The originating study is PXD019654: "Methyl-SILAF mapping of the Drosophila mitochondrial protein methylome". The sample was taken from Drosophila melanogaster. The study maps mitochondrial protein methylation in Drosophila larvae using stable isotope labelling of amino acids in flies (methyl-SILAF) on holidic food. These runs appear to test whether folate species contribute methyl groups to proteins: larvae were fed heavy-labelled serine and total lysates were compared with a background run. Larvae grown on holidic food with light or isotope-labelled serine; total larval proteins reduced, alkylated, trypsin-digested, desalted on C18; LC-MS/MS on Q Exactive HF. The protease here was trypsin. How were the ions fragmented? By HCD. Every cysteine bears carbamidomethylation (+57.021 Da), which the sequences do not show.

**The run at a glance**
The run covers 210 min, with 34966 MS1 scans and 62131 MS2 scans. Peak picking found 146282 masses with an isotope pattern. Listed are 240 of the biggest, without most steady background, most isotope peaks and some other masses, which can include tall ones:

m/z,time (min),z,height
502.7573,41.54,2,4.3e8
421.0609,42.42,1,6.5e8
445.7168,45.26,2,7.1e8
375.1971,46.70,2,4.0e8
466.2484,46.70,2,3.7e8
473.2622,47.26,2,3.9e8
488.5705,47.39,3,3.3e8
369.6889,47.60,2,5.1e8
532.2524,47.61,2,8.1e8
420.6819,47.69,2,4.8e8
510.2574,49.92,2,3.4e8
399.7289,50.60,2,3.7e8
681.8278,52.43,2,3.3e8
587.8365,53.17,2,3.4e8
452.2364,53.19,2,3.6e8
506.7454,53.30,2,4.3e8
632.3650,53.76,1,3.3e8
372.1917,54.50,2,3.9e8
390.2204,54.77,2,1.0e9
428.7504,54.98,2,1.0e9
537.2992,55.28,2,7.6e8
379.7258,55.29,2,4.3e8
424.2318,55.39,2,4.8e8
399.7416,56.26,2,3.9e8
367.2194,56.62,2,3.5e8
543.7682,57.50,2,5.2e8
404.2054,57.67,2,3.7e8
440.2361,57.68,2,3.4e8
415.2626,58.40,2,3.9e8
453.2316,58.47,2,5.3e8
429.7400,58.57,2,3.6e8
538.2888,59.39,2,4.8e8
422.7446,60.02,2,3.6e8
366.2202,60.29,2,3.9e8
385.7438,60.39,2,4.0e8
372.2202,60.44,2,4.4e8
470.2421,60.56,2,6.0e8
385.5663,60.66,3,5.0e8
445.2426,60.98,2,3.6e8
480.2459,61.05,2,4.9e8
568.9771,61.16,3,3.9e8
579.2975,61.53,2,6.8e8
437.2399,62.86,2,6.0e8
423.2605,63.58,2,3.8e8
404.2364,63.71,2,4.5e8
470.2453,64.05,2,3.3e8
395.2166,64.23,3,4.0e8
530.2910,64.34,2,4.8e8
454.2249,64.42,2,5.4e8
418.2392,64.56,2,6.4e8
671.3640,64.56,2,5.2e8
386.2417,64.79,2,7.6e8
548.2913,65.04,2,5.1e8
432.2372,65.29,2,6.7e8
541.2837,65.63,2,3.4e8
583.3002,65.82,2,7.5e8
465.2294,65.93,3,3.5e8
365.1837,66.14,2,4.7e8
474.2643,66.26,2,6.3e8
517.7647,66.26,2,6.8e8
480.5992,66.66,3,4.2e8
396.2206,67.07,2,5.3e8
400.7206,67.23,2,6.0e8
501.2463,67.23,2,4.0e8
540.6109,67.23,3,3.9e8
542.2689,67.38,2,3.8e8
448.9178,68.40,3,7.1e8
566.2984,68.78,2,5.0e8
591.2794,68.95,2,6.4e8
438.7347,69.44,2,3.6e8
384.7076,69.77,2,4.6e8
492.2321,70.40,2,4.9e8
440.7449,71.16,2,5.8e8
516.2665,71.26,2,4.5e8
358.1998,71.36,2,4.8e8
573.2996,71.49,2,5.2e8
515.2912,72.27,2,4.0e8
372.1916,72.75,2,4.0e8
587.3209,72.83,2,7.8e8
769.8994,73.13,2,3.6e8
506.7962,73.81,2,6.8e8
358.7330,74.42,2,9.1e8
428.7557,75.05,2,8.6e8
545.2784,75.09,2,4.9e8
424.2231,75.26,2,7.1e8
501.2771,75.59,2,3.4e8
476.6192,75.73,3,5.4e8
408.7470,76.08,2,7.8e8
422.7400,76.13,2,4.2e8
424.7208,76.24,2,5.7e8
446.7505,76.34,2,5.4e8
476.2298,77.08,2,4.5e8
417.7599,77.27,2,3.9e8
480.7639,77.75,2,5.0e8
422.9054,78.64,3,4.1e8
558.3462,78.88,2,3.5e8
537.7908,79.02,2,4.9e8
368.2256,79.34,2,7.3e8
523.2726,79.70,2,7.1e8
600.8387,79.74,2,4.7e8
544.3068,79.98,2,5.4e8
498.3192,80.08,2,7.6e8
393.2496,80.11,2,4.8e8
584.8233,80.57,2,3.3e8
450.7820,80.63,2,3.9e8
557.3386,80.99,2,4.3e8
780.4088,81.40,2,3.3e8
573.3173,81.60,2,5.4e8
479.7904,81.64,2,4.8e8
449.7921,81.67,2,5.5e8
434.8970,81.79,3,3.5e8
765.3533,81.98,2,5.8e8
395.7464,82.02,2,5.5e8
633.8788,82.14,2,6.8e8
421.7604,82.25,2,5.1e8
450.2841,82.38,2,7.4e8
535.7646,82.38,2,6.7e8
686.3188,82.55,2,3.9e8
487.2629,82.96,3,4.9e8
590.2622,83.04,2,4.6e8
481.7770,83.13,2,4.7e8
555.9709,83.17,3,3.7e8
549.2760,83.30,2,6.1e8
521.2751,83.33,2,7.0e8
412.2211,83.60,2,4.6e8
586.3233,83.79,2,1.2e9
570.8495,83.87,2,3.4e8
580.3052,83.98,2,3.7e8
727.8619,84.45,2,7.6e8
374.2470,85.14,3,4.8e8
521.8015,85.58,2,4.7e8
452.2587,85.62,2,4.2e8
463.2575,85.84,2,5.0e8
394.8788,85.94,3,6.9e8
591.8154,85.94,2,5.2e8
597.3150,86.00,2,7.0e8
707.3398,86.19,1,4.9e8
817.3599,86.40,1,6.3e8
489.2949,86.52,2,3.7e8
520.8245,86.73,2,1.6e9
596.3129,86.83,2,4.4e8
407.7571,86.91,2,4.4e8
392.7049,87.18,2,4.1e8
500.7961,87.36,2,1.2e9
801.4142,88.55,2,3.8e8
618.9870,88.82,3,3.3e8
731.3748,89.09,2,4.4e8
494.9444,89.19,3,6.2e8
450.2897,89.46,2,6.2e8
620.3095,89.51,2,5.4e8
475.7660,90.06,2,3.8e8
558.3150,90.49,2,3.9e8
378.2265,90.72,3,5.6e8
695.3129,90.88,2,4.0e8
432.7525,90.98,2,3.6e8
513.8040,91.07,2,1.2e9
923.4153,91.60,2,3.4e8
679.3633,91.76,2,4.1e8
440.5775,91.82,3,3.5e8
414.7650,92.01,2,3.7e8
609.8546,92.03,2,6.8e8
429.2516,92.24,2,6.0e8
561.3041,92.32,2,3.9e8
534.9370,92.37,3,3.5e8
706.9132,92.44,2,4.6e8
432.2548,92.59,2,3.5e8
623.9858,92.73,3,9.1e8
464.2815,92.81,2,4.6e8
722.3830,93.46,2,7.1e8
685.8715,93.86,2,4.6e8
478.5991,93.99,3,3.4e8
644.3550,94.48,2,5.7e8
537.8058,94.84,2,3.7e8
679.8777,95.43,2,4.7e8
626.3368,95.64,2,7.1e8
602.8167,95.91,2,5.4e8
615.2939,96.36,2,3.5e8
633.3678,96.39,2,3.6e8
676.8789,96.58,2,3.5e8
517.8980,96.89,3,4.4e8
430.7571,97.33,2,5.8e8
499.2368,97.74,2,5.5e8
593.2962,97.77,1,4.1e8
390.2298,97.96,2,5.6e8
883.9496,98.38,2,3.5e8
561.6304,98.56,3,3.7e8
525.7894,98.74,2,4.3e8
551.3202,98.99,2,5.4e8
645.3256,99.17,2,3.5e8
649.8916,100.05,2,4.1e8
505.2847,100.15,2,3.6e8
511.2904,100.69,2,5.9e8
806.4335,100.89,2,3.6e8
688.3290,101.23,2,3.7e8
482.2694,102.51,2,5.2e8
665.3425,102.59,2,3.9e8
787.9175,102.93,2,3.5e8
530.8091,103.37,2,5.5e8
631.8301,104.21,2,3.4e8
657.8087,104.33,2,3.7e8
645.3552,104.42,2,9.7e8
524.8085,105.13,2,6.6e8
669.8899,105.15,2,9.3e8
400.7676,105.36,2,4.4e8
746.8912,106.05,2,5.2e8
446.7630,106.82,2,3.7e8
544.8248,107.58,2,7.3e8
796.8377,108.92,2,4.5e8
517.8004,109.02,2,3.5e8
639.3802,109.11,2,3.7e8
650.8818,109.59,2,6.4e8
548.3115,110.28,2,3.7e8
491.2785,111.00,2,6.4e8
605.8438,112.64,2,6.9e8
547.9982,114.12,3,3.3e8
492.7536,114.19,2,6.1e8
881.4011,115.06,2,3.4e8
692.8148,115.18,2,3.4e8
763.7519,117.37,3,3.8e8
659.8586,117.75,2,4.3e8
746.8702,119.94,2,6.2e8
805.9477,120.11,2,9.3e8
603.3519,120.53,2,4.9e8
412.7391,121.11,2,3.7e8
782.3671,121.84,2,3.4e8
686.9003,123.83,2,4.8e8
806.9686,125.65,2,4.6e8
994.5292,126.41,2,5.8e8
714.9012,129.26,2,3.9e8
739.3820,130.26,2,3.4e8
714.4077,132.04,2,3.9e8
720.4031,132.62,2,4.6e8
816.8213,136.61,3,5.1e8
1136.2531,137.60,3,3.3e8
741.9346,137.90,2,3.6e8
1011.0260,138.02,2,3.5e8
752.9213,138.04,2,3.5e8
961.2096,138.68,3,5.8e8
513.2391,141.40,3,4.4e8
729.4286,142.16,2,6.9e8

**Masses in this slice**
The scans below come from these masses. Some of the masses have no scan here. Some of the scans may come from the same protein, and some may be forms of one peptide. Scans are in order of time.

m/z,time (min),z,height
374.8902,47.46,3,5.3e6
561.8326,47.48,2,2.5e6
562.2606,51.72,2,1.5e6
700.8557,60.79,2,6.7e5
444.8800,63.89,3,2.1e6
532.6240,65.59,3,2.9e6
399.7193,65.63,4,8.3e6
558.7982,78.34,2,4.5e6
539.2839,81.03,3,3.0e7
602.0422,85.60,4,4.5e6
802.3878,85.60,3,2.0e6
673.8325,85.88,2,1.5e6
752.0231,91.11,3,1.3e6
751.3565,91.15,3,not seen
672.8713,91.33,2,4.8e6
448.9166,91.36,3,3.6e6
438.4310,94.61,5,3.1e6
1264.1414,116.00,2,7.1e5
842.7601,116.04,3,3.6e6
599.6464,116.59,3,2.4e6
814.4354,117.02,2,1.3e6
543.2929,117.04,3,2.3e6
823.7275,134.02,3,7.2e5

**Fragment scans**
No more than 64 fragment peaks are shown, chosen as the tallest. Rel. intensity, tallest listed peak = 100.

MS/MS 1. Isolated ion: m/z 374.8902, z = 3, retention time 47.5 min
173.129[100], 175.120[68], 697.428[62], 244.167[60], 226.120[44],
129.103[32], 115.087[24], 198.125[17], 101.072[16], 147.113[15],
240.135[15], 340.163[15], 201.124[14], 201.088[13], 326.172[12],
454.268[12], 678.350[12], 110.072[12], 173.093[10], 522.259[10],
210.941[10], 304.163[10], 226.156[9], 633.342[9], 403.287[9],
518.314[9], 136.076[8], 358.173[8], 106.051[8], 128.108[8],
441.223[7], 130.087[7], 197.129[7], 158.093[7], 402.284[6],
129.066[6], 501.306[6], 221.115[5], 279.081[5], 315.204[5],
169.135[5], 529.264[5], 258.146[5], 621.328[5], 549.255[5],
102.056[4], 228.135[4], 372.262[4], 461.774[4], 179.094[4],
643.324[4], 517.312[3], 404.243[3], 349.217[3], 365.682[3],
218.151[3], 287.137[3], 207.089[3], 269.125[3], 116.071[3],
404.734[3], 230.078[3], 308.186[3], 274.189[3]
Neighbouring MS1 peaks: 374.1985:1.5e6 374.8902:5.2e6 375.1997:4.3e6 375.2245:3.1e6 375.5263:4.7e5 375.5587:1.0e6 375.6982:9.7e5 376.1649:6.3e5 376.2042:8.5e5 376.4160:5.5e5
Call: TVPQPVEKPK
Confidence: near certain, 99%
Protein: Large ribosomal subunit protein mL49 (mRpL49, Q9VYI3)
Ion assignments:
  101.072 imm(Q)
  102.056 imm(E)
  129.103 y1-H2O
  130.087 y1-NH3
  147.113 y1
  173.129 a2
  201.124 b2
  226.156 y2-H2O
  244.167 y2
  308.186 y8+++
  326.172 PVE internal
  349.217 y6++
  372.262 y3
  404.243 y7-H2O++
  404.734 y7-NH3++
  454.268 PVEK internal
  461.774 y8++
  501.306 y4
  697.428 y6

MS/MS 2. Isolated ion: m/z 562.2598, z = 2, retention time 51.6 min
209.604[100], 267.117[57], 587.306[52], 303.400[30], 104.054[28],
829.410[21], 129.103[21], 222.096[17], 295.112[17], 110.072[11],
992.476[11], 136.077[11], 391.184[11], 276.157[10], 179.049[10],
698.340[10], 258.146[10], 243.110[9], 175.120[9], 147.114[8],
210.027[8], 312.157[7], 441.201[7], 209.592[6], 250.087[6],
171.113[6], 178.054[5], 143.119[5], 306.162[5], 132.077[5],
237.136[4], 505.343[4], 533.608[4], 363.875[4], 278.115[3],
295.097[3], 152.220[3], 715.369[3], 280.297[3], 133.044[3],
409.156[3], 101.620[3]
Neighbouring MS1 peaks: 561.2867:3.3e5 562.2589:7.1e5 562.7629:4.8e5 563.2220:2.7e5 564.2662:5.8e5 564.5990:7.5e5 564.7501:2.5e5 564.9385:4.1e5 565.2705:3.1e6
Call: MYNQPVDEK
Confidence: near certain, 99%
Protein: Uncharacterized protein, isoform B (Dmel\CG18324, A1Z9M0)
Ion assignments:
  104.054 imm(M)
  129.103 y1-H2O
  136.077 imm(Y)
  147.114 y1
  243.110 NQ internal
  258.146 y2-H2O
  267.117 a2
  276.157 y2
  278.115 YN internal
  295.112 b2
  312.157 PVD internal
  391.184 y3
  409.156 b3
  441.201 PVDE internal
  587.306 y5
  698.340 y6-NH3
  715.369 y6
  829.410 y7
  992.476 y8

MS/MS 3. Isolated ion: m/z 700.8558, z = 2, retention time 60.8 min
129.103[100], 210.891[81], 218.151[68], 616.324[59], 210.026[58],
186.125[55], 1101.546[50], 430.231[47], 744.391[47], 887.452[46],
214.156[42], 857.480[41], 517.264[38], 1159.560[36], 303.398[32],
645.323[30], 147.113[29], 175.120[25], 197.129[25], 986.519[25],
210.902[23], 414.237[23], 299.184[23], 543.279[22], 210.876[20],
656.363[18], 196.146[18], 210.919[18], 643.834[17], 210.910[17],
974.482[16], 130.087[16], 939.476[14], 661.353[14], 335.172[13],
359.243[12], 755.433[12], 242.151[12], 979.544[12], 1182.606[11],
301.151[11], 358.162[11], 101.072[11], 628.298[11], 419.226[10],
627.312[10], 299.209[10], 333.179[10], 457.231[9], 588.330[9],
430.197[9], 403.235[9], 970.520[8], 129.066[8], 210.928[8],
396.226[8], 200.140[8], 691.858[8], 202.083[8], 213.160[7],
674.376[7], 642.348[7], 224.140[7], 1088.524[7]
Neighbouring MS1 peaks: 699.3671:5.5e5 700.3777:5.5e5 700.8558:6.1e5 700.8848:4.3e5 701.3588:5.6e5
Call: QIANSPEIENSAK
Confidence: near certain, 99%
Protein: FXNA-like protease (Dmel\CG11961, Q4U2G8)
Ion assignments:
  101.072 a1
  129.103 y1-H2O
  130.087 y1-NH3
  147.113 y1
  200.140 y2-H2O
  214.156 a2
  218.151 y2
  224.140 b2-H2O
  242.151 b2
  419.226 y4
  661.353 y6
  691.858 parent-H2O++
  887.452 y8
  974.482 y9
  1088.524 y10
  1159.560 y11
Further peaks fit a co-eluting peptide: IGKDELVQSPDAK (2+, m/z 700.38): b3 299.209, y3 333.179, b4 414.237, y4 430.231, y5 517.264, b5 543.279, y6 645.323, b6 656.363, y7 744.391, b7 755.433, y8 857.480, b9 970.520, y9 986.519, y10 1101.546, b11 1182.606

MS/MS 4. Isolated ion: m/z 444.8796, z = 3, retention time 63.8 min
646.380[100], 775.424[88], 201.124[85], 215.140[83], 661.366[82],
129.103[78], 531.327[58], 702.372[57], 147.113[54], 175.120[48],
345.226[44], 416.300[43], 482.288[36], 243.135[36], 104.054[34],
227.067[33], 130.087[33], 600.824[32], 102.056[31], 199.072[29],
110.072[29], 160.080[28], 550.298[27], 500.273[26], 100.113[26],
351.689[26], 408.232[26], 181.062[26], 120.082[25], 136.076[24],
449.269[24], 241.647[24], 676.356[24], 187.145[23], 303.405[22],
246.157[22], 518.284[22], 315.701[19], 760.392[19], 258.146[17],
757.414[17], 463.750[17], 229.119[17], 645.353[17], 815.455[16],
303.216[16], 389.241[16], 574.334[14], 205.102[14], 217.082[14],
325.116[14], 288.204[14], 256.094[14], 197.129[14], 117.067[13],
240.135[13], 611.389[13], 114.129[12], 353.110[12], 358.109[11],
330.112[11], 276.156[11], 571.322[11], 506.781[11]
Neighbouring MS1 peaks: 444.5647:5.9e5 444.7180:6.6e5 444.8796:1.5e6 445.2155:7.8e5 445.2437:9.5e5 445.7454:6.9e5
Call: EDGSELGYHVAR
Confidence: near certain, 99%
Protein: Large ribosomal subunit protein mL49 (mRpL49, Q9VYI3)
Ion assignments:
  102.056 a1
  110.072 imm(H)
  136.076 imm(Y)
  175.120 y1
  217.082 a2
  227.067 b2-H2O
  241.647 y4++
  246.157 y2
  345.226 y3
  351.689 y6++
  408.232 y7++
  463.750 y8-H2O++
  482.288 y4
  645.353 y5
  702.372 y6
  815.455 y7

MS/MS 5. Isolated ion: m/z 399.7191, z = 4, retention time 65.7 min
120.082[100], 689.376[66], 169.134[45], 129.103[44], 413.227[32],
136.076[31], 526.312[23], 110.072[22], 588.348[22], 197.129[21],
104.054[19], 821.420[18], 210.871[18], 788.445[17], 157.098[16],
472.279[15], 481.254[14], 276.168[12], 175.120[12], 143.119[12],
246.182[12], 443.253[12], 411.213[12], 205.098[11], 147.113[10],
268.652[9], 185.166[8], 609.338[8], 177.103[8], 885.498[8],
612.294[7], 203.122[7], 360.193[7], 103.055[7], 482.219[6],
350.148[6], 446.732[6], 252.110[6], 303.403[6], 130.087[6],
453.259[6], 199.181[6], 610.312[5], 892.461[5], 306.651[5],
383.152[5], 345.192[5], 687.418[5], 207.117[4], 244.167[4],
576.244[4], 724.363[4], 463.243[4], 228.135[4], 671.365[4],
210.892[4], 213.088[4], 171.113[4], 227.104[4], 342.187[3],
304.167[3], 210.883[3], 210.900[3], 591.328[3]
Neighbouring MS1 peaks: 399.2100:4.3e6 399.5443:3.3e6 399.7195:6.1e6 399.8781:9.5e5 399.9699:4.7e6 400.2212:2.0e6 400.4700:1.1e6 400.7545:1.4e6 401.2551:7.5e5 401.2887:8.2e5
Call: TKNHMVPVYLHTR
Confidence: near certain, 99%
Protein: Large ribosomal subunit protein mL49 (mRpL49, Q9VYI3)
Ion assignments:
  104.054 imm(M)
  110.072 imm(H)
  136.076 imm(Y)
  175.120 y1
  207.117 y3++
  276.168 y2
  306.651 b5++
  345.192 y5++
  360.193 PVY internal
  383.152 NHM internal
  413.227 y3
  443.253 y7++
  453.259 a4
  463.243 b4-H2O
  481.254 b4
  482.219 NHMV internal
  526.312 y4
  612.294 b5
  671.365 y5-H2O
  689.376 y5
  788.445 y6
  885.498 y7

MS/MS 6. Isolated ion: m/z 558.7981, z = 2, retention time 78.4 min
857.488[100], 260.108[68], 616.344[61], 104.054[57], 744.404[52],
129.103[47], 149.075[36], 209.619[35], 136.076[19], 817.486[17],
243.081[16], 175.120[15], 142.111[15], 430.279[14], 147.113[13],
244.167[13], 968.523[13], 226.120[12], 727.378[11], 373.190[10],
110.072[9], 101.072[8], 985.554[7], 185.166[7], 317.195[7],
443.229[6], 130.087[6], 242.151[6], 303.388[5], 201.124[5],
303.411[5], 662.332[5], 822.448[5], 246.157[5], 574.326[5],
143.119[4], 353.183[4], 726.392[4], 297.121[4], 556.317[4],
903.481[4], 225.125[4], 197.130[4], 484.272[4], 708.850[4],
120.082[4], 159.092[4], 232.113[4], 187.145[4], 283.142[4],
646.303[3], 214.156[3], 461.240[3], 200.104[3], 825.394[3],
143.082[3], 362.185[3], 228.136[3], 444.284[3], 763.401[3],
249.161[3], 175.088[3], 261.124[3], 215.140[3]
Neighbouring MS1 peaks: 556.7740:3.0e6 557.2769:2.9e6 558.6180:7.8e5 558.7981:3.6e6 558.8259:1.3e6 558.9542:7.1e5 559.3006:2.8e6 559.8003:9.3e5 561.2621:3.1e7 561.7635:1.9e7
Call: MQLQGELAAR
Confidence: near certain, 99%
Protein: Uncharacterized protein, isoform B (Dmel\CG18324, A1Z9M0)
Ion assignments:
  101.072 imm(Q)
  104.054 imm(M)
  143.082 AA internal
  175.120 y1
  214.156 QL-CO internal
  232.113 a2
  242.151 QL internal
  243.081 b2-NH3
  246.157 y2
  260.108 b2
  317.195 y3
  373.190 b3
  430.279 y4
  484.272 y9-H2O++
  616.344 y6
  726.392 y7-H2O
  727.378 y7-NH3
  744.404 y7
  857.488 y8
  968.523 y9-NH3
  985.554 y9

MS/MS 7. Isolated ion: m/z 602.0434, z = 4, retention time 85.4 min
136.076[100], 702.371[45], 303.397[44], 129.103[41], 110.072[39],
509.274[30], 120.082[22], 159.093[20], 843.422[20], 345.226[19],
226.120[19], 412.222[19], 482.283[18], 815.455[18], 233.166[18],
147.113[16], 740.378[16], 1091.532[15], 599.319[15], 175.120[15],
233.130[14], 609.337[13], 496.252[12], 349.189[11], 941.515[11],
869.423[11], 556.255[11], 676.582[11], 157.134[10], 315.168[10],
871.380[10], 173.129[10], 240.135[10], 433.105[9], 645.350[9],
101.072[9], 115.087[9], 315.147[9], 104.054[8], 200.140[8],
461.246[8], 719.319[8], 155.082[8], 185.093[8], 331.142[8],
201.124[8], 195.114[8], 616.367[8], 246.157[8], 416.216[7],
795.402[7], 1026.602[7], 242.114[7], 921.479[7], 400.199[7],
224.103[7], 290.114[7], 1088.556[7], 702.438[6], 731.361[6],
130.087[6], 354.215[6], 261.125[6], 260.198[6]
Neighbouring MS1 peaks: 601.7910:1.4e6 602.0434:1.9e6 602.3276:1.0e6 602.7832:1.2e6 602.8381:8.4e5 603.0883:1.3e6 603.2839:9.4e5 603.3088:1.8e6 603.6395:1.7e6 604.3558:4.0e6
Call: YPSGWQPQKEDGSELGYHVAR via the M+1 peak
Confidence: near certain, 99%
Protein: Large ribosomal subunit protein mL49 (mRpL49, Q9VYI3)
Ion assignments:
  101.072 imm(Q)
  110.072 imm(H)
  136.076 imm(Y)
  159.093 imm(W)
  175.120 y1
  224.103 PSG-H2O internal
  233.130 a2
  242.114 PSG internal
  246.157 y2
  261.125 b2
  331.142 SGW internal
  345.226 y3
  354.215 PQK internal
  400.199 YHV internal
  482.283 y4
  556.255 PSGWQ internal
  645.350 y5
  702.371 y6
  719.319 b6
  815.455 y7
  843.422 y15++
  1088.556 y10

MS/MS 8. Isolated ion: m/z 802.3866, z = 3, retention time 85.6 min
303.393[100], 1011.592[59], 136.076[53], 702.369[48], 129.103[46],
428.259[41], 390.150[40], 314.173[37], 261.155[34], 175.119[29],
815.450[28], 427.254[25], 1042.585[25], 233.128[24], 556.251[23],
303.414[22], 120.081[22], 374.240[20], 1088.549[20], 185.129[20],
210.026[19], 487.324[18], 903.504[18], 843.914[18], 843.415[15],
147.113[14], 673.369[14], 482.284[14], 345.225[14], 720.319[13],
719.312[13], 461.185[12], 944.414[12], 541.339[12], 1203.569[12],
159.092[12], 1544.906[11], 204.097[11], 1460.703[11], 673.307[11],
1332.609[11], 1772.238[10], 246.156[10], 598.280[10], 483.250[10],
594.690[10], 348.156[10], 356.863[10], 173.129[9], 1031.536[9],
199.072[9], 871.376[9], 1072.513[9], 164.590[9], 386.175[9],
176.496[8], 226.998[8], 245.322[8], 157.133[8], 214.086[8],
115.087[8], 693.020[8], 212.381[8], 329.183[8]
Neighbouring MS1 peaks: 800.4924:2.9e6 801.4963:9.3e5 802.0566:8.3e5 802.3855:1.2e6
Call: YPSGWQPQKEDGSELGYHVAR via the M+1 peak
Confidence: near certain, 99%
Protein: Large ribosomal subunit protein mL49 (mRpL49, Q9VYI3)
Ion assignments:
  136.076 imm(Y)
  159.092 imm(W)
  175.119 y1
  233.128 a2
  246.156 y2
  345.225 y3
  348.156 b3
  482.284 y4
  556.251 PSGWQ internal
  598.280 PQKED internal
  702.369 y6
  719.312 b6
  720.319 b6 isotope
  815.450 y7
  843.415 y15++
  843.914 y15++ isotope
  944.414 b8
  1031.536 y9
  1072.513 b9
  1088.549 y10
  1203.569 y11
  1332.609 y12
  1460.703 y13

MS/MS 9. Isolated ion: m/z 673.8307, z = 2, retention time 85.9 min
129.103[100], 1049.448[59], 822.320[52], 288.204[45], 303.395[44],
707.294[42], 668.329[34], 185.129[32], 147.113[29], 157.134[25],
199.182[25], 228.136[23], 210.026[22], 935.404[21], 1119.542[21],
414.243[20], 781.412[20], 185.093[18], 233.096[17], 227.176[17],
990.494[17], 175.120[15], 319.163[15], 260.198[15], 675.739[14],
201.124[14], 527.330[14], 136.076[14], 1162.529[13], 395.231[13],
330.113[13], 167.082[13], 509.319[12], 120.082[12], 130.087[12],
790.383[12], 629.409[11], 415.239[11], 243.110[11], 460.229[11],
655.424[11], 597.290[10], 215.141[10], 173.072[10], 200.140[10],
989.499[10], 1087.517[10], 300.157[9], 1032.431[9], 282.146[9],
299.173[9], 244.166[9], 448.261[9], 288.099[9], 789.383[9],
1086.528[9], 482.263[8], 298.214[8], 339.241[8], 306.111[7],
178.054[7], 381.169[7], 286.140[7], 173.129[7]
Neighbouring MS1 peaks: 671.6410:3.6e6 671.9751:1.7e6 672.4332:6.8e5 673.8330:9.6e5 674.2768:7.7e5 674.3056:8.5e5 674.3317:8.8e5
Call: ALINLDSCGNGGR
Confidence: near certain, 99%
Protein: FXNA-like protease (Dmel\CG11961, Q4U2G8)
Ion assignments:
  157.134 a2
  175.120 y1
  185.129 b2
  298.214 b3
  395.231 b4-NH3
  460.229 y5
  707.294 y7
  822.320 y8
  935.404 y9
  1049.448 y10
  1162.529 y11

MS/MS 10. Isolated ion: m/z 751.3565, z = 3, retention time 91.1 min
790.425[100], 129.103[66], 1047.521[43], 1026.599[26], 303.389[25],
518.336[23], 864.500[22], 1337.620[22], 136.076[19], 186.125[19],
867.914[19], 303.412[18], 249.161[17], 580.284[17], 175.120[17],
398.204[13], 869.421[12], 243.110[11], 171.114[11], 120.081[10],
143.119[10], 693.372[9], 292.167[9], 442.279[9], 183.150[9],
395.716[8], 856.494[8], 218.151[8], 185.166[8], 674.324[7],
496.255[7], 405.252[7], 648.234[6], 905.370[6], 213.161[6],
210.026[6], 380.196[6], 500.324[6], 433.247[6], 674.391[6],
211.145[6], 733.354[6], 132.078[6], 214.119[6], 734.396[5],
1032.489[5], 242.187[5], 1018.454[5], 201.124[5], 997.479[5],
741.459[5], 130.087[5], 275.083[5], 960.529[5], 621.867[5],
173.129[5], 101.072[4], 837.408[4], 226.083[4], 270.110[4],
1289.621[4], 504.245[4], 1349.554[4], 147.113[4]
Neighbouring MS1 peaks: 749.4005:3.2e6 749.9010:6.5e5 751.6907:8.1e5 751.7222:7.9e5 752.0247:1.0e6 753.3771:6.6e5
Call: IGSDCDKEINCGLPLYNQR
Confidence: near certain, 99%
Protein: FXNA-like protease (Dmel\CG11961, Q4U2G8)
Ion assignments:
  101.072 imm(Q)
  136.076 imm(Y)
  143.119 a2
  171.114 b2
  175.120 y1
  395.716 y6++
  580.284 y4
  648.234 b6
  693.372 y5
  790.425 y6
  905.370 b8
  960.529 y8
  1018.454 b9
  1349.554 b12

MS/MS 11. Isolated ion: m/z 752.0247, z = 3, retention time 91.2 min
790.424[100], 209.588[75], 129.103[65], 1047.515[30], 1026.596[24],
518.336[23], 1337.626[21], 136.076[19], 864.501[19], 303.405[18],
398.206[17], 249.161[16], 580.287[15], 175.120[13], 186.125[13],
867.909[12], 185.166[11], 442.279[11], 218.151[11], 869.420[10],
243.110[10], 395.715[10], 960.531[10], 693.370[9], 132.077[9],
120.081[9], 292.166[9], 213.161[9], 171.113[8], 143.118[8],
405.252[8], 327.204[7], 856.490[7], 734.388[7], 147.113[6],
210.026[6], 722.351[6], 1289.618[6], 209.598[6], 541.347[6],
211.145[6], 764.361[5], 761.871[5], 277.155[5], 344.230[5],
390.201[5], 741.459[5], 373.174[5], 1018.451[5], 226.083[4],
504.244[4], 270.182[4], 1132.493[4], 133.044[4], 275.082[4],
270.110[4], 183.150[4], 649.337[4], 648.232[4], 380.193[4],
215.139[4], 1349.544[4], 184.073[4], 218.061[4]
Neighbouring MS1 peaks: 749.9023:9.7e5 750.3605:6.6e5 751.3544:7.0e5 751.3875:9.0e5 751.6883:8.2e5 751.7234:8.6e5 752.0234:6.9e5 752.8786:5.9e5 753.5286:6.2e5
Call: IGSDCDKEINCGLPLYNQR via the M+2 peak
Confidence: near certain, 99%
Protein: FXNA-like protease (Dmel\CG11961, Q4U2G8)
Ion assignments:
  133.044 imm(C(cam))
  136.076 imm(Y)
  143.118 a2
  171.113 b2
  175.120 y1
  373.174 b4
  395.715 y6++
  580.287 y4
  648.232 b6
  693.370 y5
  790.424 y6
  960.531 y8
  1018.451 b9
  1132.493 b10
  1349.544 b12

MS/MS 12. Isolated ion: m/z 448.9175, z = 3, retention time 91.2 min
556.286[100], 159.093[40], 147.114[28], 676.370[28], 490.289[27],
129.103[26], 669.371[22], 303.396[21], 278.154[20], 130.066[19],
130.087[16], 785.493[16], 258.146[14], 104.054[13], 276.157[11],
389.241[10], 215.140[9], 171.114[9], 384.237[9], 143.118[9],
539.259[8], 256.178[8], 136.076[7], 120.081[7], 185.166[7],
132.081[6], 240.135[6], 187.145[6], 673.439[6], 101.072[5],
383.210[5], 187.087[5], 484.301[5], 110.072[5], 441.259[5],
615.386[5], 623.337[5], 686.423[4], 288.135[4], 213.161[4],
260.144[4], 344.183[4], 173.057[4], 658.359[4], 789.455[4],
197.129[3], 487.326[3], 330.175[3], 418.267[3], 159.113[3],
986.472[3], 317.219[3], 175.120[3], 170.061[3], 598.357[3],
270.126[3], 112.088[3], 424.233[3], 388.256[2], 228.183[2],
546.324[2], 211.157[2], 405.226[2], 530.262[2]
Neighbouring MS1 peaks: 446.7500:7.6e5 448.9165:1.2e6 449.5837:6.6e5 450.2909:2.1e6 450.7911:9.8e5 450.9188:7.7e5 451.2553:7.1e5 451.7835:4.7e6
Call: RVQGDIWTLEK
Confidence: near certain, 99%
Protein: Large ribosomal subunit protein mL49 (mRpL49, Q9VYI3)
Ion assignments:
  101.072 imm(Q)
  112.088 imm(R-NH3)
  129.103 y1-H2O
  130.087 y1-NH3
  147.114 y1
  159.093 imm(W)
  173.057 GD internal
  187.145 TL-CO internal
  197.129 TL-H2O internal
  215.140 TL internal
  228.183 a2
  256.178 b2
  258.146 y2-H2O
  270.126 WT-H2O internal
  276.157 y2
  288.135 WT internal
  330.175 y5-NH3++
  344.183 TLE internal
  384.237 b3
  389.241 y3
  424.233 b4-NH3
  441.259 b4
  490.289 y4
  530.262 WTLE internal
  539.259 b5-NH3
  556.286 b5
  658.359 y5-H2O
  669.371 b6
  676.370 y5
  789.455 y6

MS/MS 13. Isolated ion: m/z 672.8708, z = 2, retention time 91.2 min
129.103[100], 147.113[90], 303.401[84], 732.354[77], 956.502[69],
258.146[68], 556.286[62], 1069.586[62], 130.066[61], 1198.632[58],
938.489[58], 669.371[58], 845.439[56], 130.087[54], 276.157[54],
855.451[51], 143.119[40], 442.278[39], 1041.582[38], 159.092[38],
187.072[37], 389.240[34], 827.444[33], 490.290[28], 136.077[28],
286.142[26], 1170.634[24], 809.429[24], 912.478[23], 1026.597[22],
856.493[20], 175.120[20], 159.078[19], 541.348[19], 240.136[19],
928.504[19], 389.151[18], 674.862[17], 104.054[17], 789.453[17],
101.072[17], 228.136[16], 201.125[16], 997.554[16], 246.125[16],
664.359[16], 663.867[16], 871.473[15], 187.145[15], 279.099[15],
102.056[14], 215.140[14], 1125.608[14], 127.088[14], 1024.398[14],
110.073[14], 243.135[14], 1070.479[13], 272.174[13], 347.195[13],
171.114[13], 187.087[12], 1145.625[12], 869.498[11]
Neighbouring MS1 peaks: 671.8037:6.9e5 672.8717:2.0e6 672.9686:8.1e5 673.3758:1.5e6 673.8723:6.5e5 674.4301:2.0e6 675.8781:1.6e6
The same neutral mass as scan 12, in a different charge state and at about the same time. Shared peaks include that scan's b5, b6, y1, y2, y3, y4 and y6.
Call: RVQGDIWTLEK
Confidence: near certain, 99%
Protein: Large ribosomal subunit protein mL49 (mRpL49, Q9VYI3)
Ion assignments:
  101.072 imm(Q)
  102.056 imm(E)
  129.103 y1-H2O
  130.087 y1-NH3
  147.113 y1
  159.092 imm(W)
  187.145 TL-CO internal
  215.140 TL internal
  228.136 VQ internal
  243.135 LE internal
  258.146 y2-H2O
  276.157 y2
  286.142 GDI internal
  389.240 y3
  490.290 y4
  556.286 b5
  663.867 parent-H2O++
  664.359 parent-NH3++
  669.371 b6
  789.453 y6
  855.451 b7
  928.504 a8
  938.489 b8-H2O
  956.502 b8
  1069.586 b9
  1170.634 y10-H2O
  1198.632 b10

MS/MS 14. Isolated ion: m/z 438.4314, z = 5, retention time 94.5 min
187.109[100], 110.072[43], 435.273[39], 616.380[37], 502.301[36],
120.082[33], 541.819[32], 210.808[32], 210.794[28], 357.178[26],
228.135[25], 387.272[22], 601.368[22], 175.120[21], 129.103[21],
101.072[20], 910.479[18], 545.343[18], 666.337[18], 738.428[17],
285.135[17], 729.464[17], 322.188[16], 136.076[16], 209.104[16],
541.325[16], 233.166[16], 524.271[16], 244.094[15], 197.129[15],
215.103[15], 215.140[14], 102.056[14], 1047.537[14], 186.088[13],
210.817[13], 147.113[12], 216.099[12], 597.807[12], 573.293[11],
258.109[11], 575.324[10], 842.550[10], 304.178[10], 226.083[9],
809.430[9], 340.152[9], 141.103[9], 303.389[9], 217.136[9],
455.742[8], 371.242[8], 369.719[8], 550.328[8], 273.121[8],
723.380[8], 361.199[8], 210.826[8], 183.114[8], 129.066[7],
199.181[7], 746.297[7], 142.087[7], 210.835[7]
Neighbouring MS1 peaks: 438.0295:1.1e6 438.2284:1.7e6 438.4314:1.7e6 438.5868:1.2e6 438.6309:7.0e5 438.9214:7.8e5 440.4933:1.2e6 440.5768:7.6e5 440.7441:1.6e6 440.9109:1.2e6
Call: INELSGQIHFHGDHVDVLR via the M+2 peak
Confidence: near certain, 99%
Protein: Large ribosomal subunit protein mL49 (mRpL49, Q9VYI3)
Ion assignments:
  101.072 imm(Q)
  102.056 imm(E)
  110.072 imm(H)
  120.082 imm(F)
  175.120 y1
  228.135 b2
  273.121 SGQ internal
  340.152 b3-NH3
  357.178 b3
  369.719 y6++
  387.272 y3
  455.742 y8++
  502.301 y4
  524.271 y9++
  597.807 y10++
  601.368 y5
  666.337 y11++
  738.428 y6
  910.479 y8
  1047.537 y9

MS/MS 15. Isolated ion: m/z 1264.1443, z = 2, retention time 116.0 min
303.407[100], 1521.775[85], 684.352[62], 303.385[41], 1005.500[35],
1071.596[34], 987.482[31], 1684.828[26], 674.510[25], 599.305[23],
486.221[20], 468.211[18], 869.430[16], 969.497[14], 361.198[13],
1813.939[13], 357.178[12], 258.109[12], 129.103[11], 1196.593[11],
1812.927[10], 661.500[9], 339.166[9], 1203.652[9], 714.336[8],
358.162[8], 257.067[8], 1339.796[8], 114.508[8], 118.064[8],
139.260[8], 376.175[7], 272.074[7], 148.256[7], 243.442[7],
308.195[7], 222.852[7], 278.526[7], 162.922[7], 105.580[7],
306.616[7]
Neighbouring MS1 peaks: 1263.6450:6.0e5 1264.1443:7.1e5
Call: EVQELDKYPEVEVVANPPEWR via the M+1 peak
Confidence: near certain, 99%
Protein: Large ribosomal subunit protein mL49 (mRpL49, Q9VYI3)
Ion assignments:
  258.109 QE internal
  339.166 b3-H2O
  357.178 b3
  358.162 ELD internal
  361.198 y2
  468.211 b4-H2O
  486.221 b4
  599.305 b5
  684.352 y5
  714.336 b6
  869.430 y7
  987.482 b8-H2O
  1005.500 b8
  1196.593 y10
  1521.775 y13
  1684.828 y14
  1812.927 y15
  1813.939 y15 isotope

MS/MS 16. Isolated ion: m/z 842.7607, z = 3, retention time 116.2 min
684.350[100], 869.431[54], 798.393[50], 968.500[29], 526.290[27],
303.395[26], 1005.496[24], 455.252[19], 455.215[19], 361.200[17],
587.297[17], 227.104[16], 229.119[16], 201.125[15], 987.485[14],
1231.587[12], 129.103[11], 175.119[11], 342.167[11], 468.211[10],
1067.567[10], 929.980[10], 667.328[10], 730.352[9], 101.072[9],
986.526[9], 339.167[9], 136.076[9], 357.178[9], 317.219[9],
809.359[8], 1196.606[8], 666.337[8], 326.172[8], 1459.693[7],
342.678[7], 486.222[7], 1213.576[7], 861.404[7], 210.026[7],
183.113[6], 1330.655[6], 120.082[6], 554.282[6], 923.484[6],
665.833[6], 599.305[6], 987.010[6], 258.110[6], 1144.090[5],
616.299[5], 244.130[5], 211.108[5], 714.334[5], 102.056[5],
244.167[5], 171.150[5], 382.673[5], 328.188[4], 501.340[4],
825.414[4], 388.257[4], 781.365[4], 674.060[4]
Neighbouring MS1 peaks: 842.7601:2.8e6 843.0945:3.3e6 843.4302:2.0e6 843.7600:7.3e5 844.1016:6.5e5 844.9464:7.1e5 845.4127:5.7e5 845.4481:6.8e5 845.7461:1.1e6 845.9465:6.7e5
Call: EVQELDKYPEVEVVANPPEWR
Confidence: near certain, 99%
Protein: Large ribosomal subunit protein mL49 (mRpL49, Q9VYI3)
Ion assignments:
  101.072 imm(Q)
  102.056 a1
  136.076 imm(Y)
  175.119 y1
  201.125 a2
  211.108 b2-H2O
  227.104 PE internal
  229.119 b2
  244.130 DK internal
  258.110 QE internal
  326.172 PEV internal
  328.188 VEV internal
  339.167 b3-H2O
  342.678 y5++
  357.178 b3
  361.200 y2
  455.215 PEVE internal
  468.211 b4-H2O
  486.222 b4
  554.282 PEVEV internal
  587.297 y4
  599.305 b5
  616.299 b10++
  665.833 b11++
  666.337 y5-H2O
  667.328 y5-NH3
  684.350 y5
  714.334 b6
  730.352 b12++
  781.365 y6-NH3
  798.393 y6
  869.431 y7
  968.500 y8
  987.485 b8-H2O
  1005.496 b8
  1067.567 y9
  1196.606 y10
  1213.576 b10-H2O
  1231.587 b10
  1330.655 b11
  1459.693 b12

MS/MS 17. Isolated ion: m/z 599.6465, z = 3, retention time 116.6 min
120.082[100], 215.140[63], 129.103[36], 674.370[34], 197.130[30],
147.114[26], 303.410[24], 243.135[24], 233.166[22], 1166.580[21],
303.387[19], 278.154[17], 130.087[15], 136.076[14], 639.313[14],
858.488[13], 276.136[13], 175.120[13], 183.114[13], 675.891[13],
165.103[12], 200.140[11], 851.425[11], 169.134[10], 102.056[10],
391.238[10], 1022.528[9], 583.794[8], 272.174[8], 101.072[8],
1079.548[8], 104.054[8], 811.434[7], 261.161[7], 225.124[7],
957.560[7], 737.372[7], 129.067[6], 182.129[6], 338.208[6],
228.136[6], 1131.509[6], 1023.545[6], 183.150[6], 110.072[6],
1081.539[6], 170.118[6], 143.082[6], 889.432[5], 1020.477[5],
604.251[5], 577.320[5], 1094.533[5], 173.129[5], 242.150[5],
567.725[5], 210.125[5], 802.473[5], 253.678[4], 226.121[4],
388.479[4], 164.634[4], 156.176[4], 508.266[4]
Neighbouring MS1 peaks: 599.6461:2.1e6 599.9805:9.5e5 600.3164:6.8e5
Call: EILFQSGPNHPWLMK
Confidence: near certain, 99%
Protein: FXNA-like protease (Dmel\CG11961, Q4U2G8)
Ion assignments:
  101.072 imm(Q)
  102.056 a1
  104.054 imm(M)
  110.072 imm(H)
  120.082 imm(F)
  129.103 y1-H2O
  130.087 y1-NH3
  147.114 y1
  215.140 a2
  225.124 b2-H2O
  233.166 LF-CO internal
  243.135 b2
  261.161 LF internal
  276.136 FQ internal
  278.154 y2
  338.208 b3-H2O
  391.238 y3
  577.320 y4
  583.794 y10++
  639.313 y11-NH3++
  674.370 y5
  811.434 y6
  1022.528 y8
  1079.548 y9
  1166.580 y10

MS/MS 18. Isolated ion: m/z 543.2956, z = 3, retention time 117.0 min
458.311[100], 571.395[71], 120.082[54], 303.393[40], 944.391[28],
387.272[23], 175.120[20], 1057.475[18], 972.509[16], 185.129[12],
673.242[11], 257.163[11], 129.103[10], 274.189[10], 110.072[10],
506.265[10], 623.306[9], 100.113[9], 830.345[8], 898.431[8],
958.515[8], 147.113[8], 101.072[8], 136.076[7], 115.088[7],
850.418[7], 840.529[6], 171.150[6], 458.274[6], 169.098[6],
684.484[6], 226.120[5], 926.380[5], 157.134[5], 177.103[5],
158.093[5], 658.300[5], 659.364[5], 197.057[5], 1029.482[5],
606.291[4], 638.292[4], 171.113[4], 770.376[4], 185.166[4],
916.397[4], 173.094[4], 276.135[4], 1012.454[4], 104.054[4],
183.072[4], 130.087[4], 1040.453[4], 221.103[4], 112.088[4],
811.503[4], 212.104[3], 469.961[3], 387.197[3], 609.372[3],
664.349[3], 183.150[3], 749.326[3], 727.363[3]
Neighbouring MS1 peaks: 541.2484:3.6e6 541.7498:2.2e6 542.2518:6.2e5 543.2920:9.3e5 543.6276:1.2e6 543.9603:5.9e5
Call: GSFQHTGDNLLALVR
Confidence: very likely, 90%
Protein: FXNA-like protease (Dmel\CG11961, Q4U2G8)
Ion assignments:
  101.072 imm(Q)
  110.072 imm(H)
  112.088 imm(R-NH3)
  120.082 imm(F)
  157.134 LA-CO internal
  158.093 y1-NH3
  175.120 y1
  185.129 LA internal
  257.163 y2-NH3
  274.189 y2
  276.135 FQ internal
  387.272 y3
  458.311 y4
  571.395 y5
  658.300 b6
  684.484 y6
  830.345 b8
  916.397 a9
  926.380 b9-H2O
  944.391 b9
  1029.482 a10
  1040.453 b10-NH3
  1057.475 b10

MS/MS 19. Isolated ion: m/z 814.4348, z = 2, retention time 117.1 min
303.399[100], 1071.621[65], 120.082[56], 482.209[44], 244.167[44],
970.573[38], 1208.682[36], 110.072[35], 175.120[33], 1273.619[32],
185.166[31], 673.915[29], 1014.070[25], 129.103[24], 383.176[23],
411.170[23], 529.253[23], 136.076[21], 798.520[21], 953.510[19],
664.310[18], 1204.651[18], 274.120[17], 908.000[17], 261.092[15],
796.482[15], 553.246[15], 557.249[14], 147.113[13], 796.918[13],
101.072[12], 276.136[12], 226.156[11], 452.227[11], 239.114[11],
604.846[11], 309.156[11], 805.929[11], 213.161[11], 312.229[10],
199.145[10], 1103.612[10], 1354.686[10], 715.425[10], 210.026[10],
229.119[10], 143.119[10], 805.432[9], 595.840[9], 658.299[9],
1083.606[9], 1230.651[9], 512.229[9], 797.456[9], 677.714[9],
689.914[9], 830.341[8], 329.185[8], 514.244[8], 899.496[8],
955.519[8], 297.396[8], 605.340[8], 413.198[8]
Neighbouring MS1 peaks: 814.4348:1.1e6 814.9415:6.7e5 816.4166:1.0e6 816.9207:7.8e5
The same neutral mass as scan 18, in a different charge state and at about the same time. Recurring here: that scan's b6, b8 and y1.
Call: GSFQHTGDNLLALVR
Confidence: very likely, 90%
Protein: FXNA-like protease (Dmel\CG11961, Q4U2G8)
Ion assignments:
  101.072 imm(Q)
  110.072 imm(H)
  120.082 imm(F)
  175.120 y1
  274.120 b3-H2O
  413.198 FQH internal
  514.244 FQHT internal
  529.253 a5
  557.249 b5
  595.840 y11-H2O++
  604.846 y11++
  658.299 b6
  798.520 y7
  805.432 parent-H2O++
  805.929 parent-NH3++
  830.341 b8
  970.573 y9
  1071.621 y10
  1208.682 y11
  1354.686 b13

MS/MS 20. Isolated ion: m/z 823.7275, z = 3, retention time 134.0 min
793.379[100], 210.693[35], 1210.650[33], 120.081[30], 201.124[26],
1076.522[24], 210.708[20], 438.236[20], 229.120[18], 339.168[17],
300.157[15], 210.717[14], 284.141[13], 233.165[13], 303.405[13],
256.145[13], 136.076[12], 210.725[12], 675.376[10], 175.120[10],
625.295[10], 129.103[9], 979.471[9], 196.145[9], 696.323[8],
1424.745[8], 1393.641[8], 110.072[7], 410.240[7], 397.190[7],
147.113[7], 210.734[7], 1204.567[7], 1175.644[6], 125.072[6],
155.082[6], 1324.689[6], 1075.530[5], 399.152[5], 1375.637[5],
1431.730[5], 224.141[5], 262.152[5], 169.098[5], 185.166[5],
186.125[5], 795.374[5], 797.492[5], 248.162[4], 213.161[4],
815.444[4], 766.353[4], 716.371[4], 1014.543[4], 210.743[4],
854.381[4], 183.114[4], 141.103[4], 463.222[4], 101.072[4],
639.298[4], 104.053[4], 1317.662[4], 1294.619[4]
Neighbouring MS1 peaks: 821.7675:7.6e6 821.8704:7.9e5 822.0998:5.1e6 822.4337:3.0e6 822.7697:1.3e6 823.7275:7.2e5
Call: FLDSFPHYVDATPWPASFESR
Confidence: very likely, 90%
Protein: FXNA-like protease (Dmel\CG11961, Q4U2G8)
Ion assignments:
  110.072 imm(H)
  120.081 imm(F)
  136.076 imm(Y)
  175.120 y1
  233.165 a2
  262.152 y2
  397.190 y7++
  463.222 b4
  625.295 y5
  696.323 y6
  793.379 y7
  979.471 y8
  1076.522 y9
  1375.637 b12-H2O
  1393.641 b12

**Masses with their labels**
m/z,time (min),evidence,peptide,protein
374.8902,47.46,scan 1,TVPQPVEKPK,mRpL49
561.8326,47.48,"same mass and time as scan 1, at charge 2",TVPQPVEKPK,mRpL49
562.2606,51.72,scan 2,MYNQPVDEK,"Uncharacterized protein, isoform B (A1Z9M0)"
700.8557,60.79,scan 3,QIANSPEIENSAK,FXNA-like protease (Q4U2G8)
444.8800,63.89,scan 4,EDGSELGYHVAR,mRpL49
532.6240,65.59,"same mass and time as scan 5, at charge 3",TKNHMVPVYLHTR,mRpL49
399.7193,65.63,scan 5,TKNHMVPVYLHTR,mRpL49
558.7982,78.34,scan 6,MQLQGELAAR,"Uncharacterized protein, isoform B (A1Z9M0)"
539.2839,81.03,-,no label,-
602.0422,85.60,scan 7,YPSGWQPQKEDGSELGYHVAR via the M+1 peak,mRpL49
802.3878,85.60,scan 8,YPSGWQPQKEDGSELGYHVAR via the M+1 peak,mRpL49
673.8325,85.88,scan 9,ALINLDSCGNGGR,FXNA-like protease (Q4U2G8)
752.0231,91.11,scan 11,IGSDCDKEINCGLPLYNQR via the M+2 peak,FXNA-like protease (Q4U2G8)
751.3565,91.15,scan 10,IGSDCDKEINCGLPLYNQR,FXNA-like protease (Q4U2G8)
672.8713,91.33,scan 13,RVQGDIWTLEK,mRpL49
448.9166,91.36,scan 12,RVQGDIWTLEK,mRpL49
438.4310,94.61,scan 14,INELSGQIHFHGDHVDVLR via the M+2 peak,mRpL49
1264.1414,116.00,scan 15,EVQELDKYPEVEVVANPPEWR via the M+1 peak,mRpL49
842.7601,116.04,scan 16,EVQELDKYPEVEVVANPPEWR,mRpL49
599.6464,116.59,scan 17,EILFQSGPNHPWLMK,FXNA-like protease (Q4U2G8)
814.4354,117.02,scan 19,GSFQHTGDNLLALVR,FXNA-like protease (Q4U2G8)
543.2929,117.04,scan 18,GSFQHTGDNLLALVR,FXNA-like protease (Q4U2G8)
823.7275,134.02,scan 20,FLDSFPHYVDATPWPASFESR,FXNA-like protease (Q4U2G8)

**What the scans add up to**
- Scans 1, 4, 5, 7, 8, 12, 13, 14, 15 and 16: 7 peptides of Large ribosomal subunit protein mL49 (mRpL49, Q9VYI3). These scans cover residues 39-59, 69-112, 124-134 and 153-171 of its 179 residues.
- Scans 2 and 6: 2 peptides of Uncharacterized protein, isoform B (Dmel\CG18324, A1Z9M0). These scans cover residues 30-39 and 235-243 of its 307 residues.
- Scans 3, 9, 10, 11, 17, 18, 19 and 20: 6 peptides of FXNA-like protease (Dmel\CG11961, Q4U2G8). These scans cover residues 256-283, 349-376, 718-736 and 869-889 of its 891 residues.